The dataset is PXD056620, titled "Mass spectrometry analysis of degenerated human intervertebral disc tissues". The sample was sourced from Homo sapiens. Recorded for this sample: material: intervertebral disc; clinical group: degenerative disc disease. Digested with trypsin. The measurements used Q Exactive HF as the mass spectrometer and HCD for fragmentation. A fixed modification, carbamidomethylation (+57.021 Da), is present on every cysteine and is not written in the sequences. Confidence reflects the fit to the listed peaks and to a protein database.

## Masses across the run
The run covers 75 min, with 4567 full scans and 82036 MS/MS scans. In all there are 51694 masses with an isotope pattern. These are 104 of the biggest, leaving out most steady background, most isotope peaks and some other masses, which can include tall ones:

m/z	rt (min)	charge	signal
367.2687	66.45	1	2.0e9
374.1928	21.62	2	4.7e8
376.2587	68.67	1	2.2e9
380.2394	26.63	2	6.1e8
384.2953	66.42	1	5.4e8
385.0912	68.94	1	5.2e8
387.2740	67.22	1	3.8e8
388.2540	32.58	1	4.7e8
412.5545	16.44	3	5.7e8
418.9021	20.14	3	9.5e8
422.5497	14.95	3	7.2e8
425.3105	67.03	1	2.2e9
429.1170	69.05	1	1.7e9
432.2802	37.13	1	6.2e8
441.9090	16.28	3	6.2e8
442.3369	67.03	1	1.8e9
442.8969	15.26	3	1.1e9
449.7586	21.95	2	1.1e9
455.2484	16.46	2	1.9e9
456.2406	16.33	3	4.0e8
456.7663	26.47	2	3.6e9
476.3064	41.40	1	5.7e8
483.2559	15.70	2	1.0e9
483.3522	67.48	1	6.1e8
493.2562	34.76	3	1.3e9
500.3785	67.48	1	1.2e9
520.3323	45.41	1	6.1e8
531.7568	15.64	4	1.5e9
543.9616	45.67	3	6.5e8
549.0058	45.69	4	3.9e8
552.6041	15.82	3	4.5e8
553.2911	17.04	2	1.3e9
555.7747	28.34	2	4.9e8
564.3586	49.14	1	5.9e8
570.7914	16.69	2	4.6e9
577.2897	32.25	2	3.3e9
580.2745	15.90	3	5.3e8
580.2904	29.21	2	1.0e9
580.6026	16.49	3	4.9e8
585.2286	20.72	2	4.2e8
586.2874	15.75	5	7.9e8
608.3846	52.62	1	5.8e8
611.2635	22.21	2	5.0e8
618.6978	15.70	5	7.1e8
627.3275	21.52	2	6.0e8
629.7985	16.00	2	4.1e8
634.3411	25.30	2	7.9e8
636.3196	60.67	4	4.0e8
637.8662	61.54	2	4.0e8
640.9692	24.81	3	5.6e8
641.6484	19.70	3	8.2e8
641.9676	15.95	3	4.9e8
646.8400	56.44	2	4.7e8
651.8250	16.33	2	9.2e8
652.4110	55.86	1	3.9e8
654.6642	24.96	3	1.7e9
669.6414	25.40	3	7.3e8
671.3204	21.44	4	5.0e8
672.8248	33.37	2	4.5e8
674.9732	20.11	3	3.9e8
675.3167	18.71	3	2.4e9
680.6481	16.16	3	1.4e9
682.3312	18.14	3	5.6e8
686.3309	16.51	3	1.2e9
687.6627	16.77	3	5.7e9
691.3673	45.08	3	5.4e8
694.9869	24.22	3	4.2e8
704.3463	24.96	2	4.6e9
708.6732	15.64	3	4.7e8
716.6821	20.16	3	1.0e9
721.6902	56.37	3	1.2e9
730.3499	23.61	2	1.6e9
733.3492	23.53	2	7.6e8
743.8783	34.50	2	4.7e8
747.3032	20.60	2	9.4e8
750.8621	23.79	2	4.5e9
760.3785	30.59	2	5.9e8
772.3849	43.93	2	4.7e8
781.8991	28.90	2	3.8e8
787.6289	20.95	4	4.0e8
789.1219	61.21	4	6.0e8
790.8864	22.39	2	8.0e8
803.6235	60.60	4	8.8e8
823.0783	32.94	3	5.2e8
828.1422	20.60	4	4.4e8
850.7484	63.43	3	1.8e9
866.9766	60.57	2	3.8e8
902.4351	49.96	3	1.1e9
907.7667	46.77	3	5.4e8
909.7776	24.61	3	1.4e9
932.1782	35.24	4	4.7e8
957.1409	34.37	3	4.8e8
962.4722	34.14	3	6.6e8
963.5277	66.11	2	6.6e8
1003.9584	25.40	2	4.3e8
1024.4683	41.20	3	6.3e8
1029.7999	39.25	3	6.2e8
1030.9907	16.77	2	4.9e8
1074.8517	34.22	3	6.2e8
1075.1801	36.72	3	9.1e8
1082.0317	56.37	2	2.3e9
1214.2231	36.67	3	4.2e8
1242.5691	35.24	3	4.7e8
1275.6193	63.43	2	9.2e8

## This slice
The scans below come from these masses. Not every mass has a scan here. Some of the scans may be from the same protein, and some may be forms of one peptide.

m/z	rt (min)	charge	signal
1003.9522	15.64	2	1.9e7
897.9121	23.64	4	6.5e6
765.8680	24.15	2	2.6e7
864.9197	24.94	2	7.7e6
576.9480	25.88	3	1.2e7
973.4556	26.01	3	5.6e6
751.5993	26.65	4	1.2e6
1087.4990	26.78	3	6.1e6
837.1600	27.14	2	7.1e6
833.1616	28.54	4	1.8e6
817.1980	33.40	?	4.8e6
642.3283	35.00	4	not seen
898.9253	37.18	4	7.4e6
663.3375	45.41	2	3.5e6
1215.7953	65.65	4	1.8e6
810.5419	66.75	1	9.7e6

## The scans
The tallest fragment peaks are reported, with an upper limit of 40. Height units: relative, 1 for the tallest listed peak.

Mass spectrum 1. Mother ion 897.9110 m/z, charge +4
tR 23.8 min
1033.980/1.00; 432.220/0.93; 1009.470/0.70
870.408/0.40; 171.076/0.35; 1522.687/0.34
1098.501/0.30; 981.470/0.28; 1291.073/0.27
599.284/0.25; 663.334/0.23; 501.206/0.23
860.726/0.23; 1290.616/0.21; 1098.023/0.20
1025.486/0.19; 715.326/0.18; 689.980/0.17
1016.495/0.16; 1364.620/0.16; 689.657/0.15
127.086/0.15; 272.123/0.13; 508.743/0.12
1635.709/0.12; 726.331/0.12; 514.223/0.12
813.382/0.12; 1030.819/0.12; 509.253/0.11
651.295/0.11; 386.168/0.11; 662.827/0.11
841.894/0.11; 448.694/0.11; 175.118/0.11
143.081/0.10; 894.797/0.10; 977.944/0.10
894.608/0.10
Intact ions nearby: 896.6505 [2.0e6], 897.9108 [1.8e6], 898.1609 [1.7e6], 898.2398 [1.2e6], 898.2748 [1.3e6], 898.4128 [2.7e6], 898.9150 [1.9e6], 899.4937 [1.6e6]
Proposed peptides:
* GDRGDP(ox)GPAGLP(ox)GSQGAP(ox)GTP(ox)GPVGAP(ox)GDAGQRGDP(ox)GSR: 35%
Assignments:
- 175.118: y(1)
- 432.220: y(4)
- 1016.495: y(10)
- 508.743: y(10)(2+)
- 651.295: y(13)(2+)
- 715.326: y(15)(2+)
- 813.382: y(17)(2+)
- 841.894: y(18)(2+)
- 599.284: y(19)(3+)
- 1033.980: y(22)(2+)
- 689.657: y(22)(3+)
- 1098.023: y(24)(2+)
- 860.726: y(28)(3+)
- 501.206: b(5)
- 448.694: b(10)(2+)
- 1009.470: b(11)
- 726.331: b(16)(2+)
- 1522.687: b(17)
- 1635.709: b(18)
- 870.408: y(8)-18
- 981.470: a(11)
- 143.081: internal-P(ox)G-28
- 171.076: internal-P(ox)G
- 272.123: internal-P(ox)GT
- 386.168: internal-P(ox)GSQ
- 514.223: internal-P(ox)GSQGA

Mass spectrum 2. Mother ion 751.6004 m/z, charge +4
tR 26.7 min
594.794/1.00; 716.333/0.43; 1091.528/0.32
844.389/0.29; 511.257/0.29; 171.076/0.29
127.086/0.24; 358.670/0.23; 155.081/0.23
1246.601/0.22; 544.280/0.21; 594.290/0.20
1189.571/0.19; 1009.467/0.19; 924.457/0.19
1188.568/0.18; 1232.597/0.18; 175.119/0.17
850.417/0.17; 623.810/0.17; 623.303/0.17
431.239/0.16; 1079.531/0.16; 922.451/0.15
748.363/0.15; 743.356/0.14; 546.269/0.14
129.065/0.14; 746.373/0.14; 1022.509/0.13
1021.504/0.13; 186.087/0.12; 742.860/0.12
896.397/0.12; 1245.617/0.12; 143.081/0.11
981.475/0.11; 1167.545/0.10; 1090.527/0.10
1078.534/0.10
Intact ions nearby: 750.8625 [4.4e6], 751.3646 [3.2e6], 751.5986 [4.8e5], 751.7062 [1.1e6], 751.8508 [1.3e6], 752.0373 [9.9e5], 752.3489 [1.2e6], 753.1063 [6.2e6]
Proposed peptides:
* GDRGDP(ox)GPAGLP(ox)GSQGAP(ox)GTP(ox)GPVGAP(ox)GDAGQR: 25%
Assignments:
- 175.119: y(1)
- 431.239: y(4)
- 546.269: y(5)
- 716.333: y(7)
- 358.670: y(7)(2+)
- 844.389: y(9)
- 896.397: b(10)
- 1009.467: b(11)
- 1022.509: y(11)-18
- 1079.531: y(12)-18
- 981.475: a(11)

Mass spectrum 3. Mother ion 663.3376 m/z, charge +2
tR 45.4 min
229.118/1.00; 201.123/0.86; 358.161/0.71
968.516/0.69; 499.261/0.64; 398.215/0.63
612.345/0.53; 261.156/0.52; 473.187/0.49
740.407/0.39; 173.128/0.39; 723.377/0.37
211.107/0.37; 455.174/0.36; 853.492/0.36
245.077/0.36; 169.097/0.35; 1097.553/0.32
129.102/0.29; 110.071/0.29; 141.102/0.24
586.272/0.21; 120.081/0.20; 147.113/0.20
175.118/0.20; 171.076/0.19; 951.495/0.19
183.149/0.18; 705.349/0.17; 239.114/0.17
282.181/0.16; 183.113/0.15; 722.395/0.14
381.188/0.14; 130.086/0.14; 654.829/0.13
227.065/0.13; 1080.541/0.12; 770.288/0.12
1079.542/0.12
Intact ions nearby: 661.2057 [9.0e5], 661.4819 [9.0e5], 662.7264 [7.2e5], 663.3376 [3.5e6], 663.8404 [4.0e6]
Proposed peptides:
* (fo)-SLEDLQLTHNK: 90%
Assignments:
- 147.113: y(1)
- 261.156: y(2)
- 398.215: y(3)
- 499.261: y(4)
- 612.345: y(5)
- 740.407: y(6)
- 853.492: y(7)
- 968.516: y(8)
- 1097.553: y(9)
- 229.118: b(2)
- 358.161: b(3)
- 473.187: b(4)
- 586.272: b(5)
- 129.102: y(1)-18
- 130.086: y(1)-17
- 381.188: y(3)-17
- 722.395: y(6)-18
- 723.377: y(6)-17
- 951.495: y(8)-17
- 1079.542: y(9)-18
- 1080.541: y(9)-17
- 211.107: b(2)-18
- 455.174: b(4)-18
- 201.123: a(2)
- 654.829: parent-17(2+)
- 227.065: internal-ED-18
- 239.114: internal-TH
- 245.077: internal-ED
- 110.071: immonium H

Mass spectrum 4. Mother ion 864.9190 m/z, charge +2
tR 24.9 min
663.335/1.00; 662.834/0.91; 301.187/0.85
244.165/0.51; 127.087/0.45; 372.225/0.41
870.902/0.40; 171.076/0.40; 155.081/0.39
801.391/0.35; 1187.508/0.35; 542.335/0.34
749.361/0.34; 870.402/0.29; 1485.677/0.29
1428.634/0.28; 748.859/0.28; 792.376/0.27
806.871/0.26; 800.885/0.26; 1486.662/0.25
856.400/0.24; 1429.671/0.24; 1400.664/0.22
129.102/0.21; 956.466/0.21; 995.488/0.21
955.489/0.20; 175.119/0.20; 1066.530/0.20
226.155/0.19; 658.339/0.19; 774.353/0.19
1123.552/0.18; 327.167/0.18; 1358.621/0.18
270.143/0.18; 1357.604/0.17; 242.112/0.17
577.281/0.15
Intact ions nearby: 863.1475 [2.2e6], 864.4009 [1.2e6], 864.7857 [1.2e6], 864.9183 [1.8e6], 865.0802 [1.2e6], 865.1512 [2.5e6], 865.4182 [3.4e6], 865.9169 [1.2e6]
Proposed peptides:
* GAP(ox)GNRGFP(ox)GSDGLP(ox)GPK: 40%
Assignments:
- 244.165: y(2)
- 301.187: y(3)
- 956.466: y(10)
- 800.885: y(16)(2+)
- 242.112: b(3)
- 1428.634: b(15)
- 1485.677: b(16)
- 129.102: y(1)-18
- 226.155: y(2)-18
- 792.376: y(16)-17(2+)
- 856.400: parent-17(2+)
- 801.391: y(16)(2+) isotope

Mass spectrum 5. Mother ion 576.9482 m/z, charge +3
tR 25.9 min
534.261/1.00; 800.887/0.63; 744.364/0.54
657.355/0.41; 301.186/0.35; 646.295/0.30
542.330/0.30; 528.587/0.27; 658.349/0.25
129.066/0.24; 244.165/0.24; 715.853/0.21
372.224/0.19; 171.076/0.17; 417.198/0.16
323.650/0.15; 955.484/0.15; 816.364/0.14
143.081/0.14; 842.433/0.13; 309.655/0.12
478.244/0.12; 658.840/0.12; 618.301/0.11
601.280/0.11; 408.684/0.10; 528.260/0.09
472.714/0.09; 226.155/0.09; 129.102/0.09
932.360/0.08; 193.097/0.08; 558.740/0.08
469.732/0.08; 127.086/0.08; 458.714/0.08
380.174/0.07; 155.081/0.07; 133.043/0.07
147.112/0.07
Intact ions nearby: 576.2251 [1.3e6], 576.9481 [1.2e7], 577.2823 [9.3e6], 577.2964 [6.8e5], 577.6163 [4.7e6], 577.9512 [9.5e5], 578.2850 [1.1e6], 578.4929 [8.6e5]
Proposed peptides:
* GAP(ox)GNRGFP(ox)GSDGLP(ox)GPK: 40%
Assignments:
- 147.112: y(1)
- 244.165: y(2)
- 301.186: y(3)
- 715.853: y(14)(2+)
- 744.364: y(15)(2+)
- 800.887: y(16)(2+)
- 534.261: y(16)(3+)
- 129.066: b(2)
- 129.102: y(1)-18
- 226.155: y(2)-18
- 469.732: y(10)-18(2+)

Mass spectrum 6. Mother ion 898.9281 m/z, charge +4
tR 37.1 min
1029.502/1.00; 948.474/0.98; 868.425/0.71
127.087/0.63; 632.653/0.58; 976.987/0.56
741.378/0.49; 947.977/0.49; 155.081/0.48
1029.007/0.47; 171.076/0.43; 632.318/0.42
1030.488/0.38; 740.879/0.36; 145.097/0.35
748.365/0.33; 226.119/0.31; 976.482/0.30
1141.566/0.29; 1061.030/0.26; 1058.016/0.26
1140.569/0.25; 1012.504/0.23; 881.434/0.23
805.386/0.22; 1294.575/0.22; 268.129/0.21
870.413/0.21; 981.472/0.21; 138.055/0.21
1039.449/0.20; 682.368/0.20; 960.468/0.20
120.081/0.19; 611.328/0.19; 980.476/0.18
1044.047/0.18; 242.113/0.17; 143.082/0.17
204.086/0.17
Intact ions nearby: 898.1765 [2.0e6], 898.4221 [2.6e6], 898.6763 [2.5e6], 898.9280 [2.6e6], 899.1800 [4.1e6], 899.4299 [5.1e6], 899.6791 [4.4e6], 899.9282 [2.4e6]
Proposed peptides: no peptide assigned

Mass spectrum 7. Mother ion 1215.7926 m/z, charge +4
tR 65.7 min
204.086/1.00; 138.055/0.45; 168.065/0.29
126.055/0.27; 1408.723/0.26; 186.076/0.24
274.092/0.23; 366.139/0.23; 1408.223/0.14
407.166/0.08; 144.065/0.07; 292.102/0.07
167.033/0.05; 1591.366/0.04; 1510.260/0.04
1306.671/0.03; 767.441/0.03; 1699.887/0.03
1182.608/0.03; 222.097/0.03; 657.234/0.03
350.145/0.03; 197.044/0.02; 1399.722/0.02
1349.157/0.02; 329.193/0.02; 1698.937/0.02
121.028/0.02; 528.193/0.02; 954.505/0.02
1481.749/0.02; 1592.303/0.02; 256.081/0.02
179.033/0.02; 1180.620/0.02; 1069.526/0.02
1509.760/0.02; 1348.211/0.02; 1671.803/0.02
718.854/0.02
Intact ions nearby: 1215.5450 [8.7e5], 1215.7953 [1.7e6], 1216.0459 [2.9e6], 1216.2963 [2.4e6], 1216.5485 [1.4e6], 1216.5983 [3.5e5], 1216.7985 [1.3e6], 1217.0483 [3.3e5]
Proposed peptides: unidentified

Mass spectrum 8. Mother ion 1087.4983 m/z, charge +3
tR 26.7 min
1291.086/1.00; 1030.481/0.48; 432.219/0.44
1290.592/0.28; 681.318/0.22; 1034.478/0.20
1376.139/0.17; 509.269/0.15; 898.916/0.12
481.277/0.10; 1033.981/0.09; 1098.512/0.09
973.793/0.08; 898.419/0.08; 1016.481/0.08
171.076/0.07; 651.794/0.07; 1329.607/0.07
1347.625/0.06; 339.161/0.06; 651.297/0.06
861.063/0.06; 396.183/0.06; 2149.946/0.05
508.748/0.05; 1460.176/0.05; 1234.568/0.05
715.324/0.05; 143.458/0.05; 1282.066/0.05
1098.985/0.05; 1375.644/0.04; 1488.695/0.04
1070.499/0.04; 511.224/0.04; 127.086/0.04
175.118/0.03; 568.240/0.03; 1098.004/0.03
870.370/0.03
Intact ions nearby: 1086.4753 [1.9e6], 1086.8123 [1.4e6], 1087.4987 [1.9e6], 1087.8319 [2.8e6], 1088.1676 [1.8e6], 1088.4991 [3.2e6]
Proposed peptides:
* GDP(ox)GPAGLP(ox)GSQGAP(ox)GTP(ox)GPVGAP(ox)GDAGQRGDP(ox)GSR: 30%
Assignments:
- 175.118: y(1)
- 432.219: y(4)
- 1016.481: y(10)
- 508.748: y(10)(2+)
- 651.297: y(13)(2+)
- 715.324: y(15)(2+)
- 898.419: y(19)(2+)
- 1033.981: y(22)(2+)
- 1098.004: y(24)(2+)
- 1290.592: y(28)(2+)
- 1375.644: y(30)(2+)
- 511.224: b(6)
- 568.240: b(7)
- 681.318: b(8)
- 1282.066: y(28)-17(2+)
- 509.269: internal-P(ox)GPAGL
- 651.794: y(13)(2+) isotope
- 898.916: y(19)(2+) isotope
- 1034.478: y(22)(2+) isotope

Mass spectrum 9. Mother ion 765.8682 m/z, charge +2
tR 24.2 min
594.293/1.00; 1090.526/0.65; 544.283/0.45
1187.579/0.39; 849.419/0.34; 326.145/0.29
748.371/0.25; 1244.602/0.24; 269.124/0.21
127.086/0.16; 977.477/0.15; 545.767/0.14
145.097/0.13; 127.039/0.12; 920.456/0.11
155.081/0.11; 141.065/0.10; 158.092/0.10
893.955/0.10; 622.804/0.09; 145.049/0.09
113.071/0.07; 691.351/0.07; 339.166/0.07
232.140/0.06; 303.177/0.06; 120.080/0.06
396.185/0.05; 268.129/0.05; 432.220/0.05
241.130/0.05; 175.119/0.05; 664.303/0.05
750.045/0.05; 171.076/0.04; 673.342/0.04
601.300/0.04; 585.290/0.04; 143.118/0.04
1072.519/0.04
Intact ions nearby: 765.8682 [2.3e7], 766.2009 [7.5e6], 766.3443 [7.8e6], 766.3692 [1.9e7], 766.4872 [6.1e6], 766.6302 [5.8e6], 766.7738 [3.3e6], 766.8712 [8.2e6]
Proposed peptides:
* GTQGPP(ox)GATGFPGSAGR: 90%
Assignments:
- 175.119: y(1)
- 232.140: y(2)
- 303.177: y(3)
- 544.283: y(6)
- 691.351: y(7)
- 748.371: y(8)
- 849.419: y(9)
- 920.456: y(10)
- 977.477: y(11)
- 1090.526: y(12)
- 545.767: y(12)(2+)
- 1187.579: y(13)
- 594.293: y(13)(2+)
- 1244.602: y(14)
- 622.804: y(14)(2+)
- 158.092: y(1)-17
- 673.342: y(7)-18
- 1072.519: y(12)-18
- 585.290: y(13)-18(2+)
- 141.065: b(2)-18
- 269.124: b(3)-18
- 326.145: b(4)-18
- 664.303: b(8)-18
- 127.086: internal-GP-28
- 155.081: internal-GP
- 171.076: internal-P(ox)G
- 268.129: internal-GPP(ox)
- 339.166: internal-PP(ox)GA
- 396.185: internal-QGPP(ox)
- 120.080: immonium F

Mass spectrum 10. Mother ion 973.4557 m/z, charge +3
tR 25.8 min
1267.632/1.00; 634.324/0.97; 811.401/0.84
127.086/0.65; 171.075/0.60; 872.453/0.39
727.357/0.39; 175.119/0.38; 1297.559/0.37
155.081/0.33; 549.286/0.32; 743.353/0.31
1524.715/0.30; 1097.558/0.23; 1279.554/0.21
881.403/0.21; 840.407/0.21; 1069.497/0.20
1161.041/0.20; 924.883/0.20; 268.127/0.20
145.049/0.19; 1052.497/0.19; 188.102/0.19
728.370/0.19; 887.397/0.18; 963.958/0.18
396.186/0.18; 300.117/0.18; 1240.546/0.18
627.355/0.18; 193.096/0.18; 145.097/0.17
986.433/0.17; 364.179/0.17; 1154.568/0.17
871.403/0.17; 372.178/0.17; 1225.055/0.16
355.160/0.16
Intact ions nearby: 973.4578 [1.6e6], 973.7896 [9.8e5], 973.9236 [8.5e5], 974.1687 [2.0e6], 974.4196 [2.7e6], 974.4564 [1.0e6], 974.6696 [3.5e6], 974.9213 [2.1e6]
Proposed peptides:
* GPTGSP(ox)GTSGPP(ox)GSAGPP(ox)GSP(ox)GPQGSTGPQGIR: 35%
Assignments:
- 175.119: y(1)
- 627.355: y(6)
- 872.453: y(9)
- 1097.558: y(11)
- 549.286: y(11)(2+)
- 1154.568: y(12)
- 1267.632: y(13)
- 634.324: y(13)(2+)
- 1524.715: y(16)
- 811.401: y(17)(2+)
- 1052.497: y(23)(2+)
- 155.081: b(2)
- 1240.546: b(15)
- 1297.559: b(16)
- 1279.554: b(16)-18
- 127.086: a(2)
- 171.075: internal-P(ox)G
- 268.127: internal-GPP(ox)
- 355.160: internal-SGPP(ox)
- 396.186: internal-P(ox)GPQ

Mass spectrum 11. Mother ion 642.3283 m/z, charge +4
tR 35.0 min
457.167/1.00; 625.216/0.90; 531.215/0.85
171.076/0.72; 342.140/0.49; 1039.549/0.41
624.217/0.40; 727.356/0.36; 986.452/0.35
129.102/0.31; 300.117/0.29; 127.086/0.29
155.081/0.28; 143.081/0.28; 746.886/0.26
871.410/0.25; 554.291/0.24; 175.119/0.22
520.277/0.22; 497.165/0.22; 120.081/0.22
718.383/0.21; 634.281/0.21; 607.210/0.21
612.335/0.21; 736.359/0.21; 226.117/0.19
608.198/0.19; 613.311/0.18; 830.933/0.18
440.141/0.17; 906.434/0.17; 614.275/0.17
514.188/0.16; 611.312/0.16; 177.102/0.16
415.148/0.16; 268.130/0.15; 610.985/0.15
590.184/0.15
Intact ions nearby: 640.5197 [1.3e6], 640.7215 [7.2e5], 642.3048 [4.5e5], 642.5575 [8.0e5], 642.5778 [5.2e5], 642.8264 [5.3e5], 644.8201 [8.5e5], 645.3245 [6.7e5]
Proposed peptides:
* VGPP(ox)GP(ox)AGAP(ox)GPAGPLGEP(ox)GKEGPP(ox)GLR: 15%
* VGP(ox)P(ox)GPAGAP(ox)GPAGPLGEP(ox)GKEGPP(ox)GLR: 15%
Assignments (top candidate):
- 175.119: y(1)
- 612.335: y(6)
- 1039.549: y(10)
- 520.277: y(10)(2+)
- 613.311: y(12)(2+)
- 718.383: y(14)(2+)
- 746.886: y(15)(2+)
- 830.933: y(17)(2+)
- 554.291: y(17)(3+)
- 610.985: y(19)(3+)
- 736.359: b(9)
- 906.434: b(11)
- 129.102: a(2)
- 226.117: internal-GPA
- 268.130: internal-GPP(ox)
- 300.117: internal-GEP(ox)

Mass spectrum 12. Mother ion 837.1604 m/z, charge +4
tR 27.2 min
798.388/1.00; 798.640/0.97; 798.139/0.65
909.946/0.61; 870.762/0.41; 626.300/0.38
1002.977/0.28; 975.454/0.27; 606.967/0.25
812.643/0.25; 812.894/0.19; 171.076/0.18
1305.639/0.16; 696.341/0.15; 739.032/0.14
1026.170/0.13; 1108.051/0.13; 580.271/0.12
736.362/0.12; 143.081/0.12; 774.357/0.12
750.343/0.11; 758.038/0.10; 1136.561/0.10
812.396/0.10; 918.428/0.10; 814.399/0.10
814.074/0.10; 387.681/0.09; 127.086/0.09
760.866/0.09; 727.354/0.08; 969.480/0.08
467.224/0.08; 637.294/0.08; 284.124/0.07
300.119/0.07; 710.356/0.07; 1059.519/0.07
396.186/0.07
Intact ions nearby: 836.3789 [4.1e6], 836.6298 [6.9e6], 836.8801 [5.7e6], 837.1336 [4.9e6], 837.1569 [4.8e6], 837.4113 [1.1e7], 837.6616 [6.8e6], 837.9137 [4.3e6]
Proposed peptides:
* VGP(ox)P(ox)GPAGAP(ox)GPAGPLGEP(ox)GKEGPP(ox)GLRGDP(ox)GSHGR: 35%
Assignments:
- 626.300: y(6)
- 696.341: y(14)(2+)
- 760.866: y(15)(2+)
- 909.946: y(18)(2+)
- 606.967: y(18)(3+)
- 1002.977: y(20)(2+)
- 1059.519: y(21)(2+)
- 1108.051: y(22)(2+)
- 739.032: y(22)(3+)
- 1136.561: y(23)(2+)
- 758.038: y(23)(3+)
- 814.074: y(25)(3+)
- 1305.639: y(27)(2+)
- 870.762: y(27)(3+)
- 969.480: y(31)(3+)
- 1026.170: y(33)(3+)
- 798.139: y(34)(4+)
- 812.396: y(35)(4+)
- 736.362: b(9)
- 284.124: internal-GP(ox)P(ox)
- 300.119: internal-GEP(ox)
- 396.186: internal-P(ox)GPAG
- 467.224: internal-P(ox)GPAGA
- 798.388: y(34)(4+) isotope
- 798.640: y(34)(4+) 2nd isotope
- 812.643: y(35)(4+) isotope
- 812.894: y(35)(4+) 2nd isotope

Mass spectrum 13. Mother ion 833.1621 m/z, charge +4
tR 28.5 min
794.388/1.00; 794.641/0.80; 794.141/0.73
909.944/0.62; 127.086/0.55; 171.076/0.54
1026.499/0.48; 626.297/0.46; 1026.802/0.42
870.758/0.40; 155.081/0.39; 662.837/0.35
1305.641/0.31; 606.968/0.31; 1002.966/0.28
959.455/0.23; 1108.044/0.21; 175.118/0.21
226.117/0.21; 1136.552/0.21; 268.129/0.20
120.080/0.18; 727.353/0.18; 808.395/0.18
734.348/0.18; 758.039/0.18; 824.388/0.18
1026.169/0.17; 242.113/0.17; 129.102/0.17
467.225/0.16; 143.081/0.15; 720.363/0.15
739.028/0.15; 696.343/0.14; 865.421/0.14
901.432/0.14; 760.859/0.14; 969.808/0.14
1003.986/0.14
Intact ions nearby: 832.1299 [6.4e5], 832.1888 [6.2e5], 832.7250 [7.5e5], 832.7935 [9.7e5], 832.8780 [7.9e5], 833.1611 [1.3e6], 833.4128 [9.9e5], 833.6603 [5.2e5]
Proposed peptides:
* VGPP(ox)GPAGAP(ox)GPAGPLGEP(ox)GKEGP(ox)PGLRGDP(ox)GSHGR: 20%
* VGP(ox)PGPAGAP(ox)GPAGPLGEP(ox)GKEGPP(ox)GLRGDP(ox)GSHGR: 20%
Assignments (top candidate):
- 175.118: y(1)
- 626.297: y(6)
- 696.343: y(14)(2+)
- 760.859: y(15)(2+)
- 909.944: y(18)(2+)
- 606.968: y(18)(3+)
- 1002.966: y(20)(2+)
- 1108.044: y(22)(2+)
- 739.028: y(22)(3+)
- 1136.552: y(23)(2+)
- 758.039: y(23)(3+)
- 1305.641: y(27)(2+)
- 870.758: y(27)(3+)
- 1026.169: y(33)(3+)
- 794.141: y(34)(4+)
- 808.395: y(35)(4+)
- 720.363: b(9)
- 901.432: y(18)-17(2+)
- 129.102: a(2)
- 226.117: internal-GPA
- 242.113: internal-GAP(ox)
- 268.129: internal-GPP(ox)
- 467.225: internal-P(ox)GPAGA
- 794.388: y(34)(4+) isotope
- 794.641: y(34)(4+) 2nd isotope
- 1026.499: y(33)(3+) isotope

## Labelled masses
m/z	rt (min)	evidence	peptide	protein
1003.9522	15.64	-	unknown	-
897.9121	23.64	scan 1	GDRGDP(ox)GPAGLP(ox)GSQGAP(ox)GTP(ox)GPVGAP(ox)GDAGQRGDP(ox)GSR (only a guess)	COL5A2, if the peptide is right
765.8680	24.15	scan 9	GTQGPP(ox)GATGFPGSAGR	COL5A2
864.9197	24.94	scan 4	GAP(ox)GNRGFP(ox)GSDGLP(ox)GPK (only a guess)	COL5A2, if the peptide is right
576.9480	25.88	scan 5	GAP(ox)GNRGFP(ox)GSDGLP(ox)GPK (only a guess)	COL5A2, if the peptide is right
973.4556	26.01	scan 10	GPTGSP(ox)GTSGPP(ox)GSAGPP(ox)GSP(ox)GPQGSTGPQGIR (only a guess)	COL5A2, if the peptide is right
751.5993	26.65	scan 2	GDRGDP(ox)GPAGLP(ox)GSQGAP(ox)GTP(ox)GPVGAP(ox)GDAGQR (only a guess)	COL5A2, if the peptide is right
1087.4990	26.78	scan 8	GDP(ox)GPAGLP(ox)GSQGAP(ox)GTP(ox)GPVGAP(ox)GDAGQRGDP(ox)GSR (only a guess)	COL5A2, if the peptide is right
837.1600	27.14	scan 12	VGP(ox)P(ox)GPAGAP(ox)GPAGPLGEP(ox)GKEGPP(ox)GLRGDP(ox)GSHGR (only a guess)	COL5A2, if the peptide is right
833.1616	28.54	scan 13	VGPP(ox)GPAGAP(ox)GPAGPLGEP(ox)GKEGP(ox)PGLRGDP(ox)GSHGR (only a guess)	COL5A2, if the peptide is right
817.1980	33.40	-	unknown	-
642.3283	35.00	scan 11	VGPP(ox)GP(ox)AGAP(ox)GPAGPLGEP(ox)GKEGPP(ox)GLR (only a guess)	COL5A2, if the peptide is right
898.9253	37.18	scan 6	unknown	-
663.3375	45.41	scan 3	(fo)-SLEDLQLTHNK	LUM
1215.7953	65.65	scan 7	unknown	-
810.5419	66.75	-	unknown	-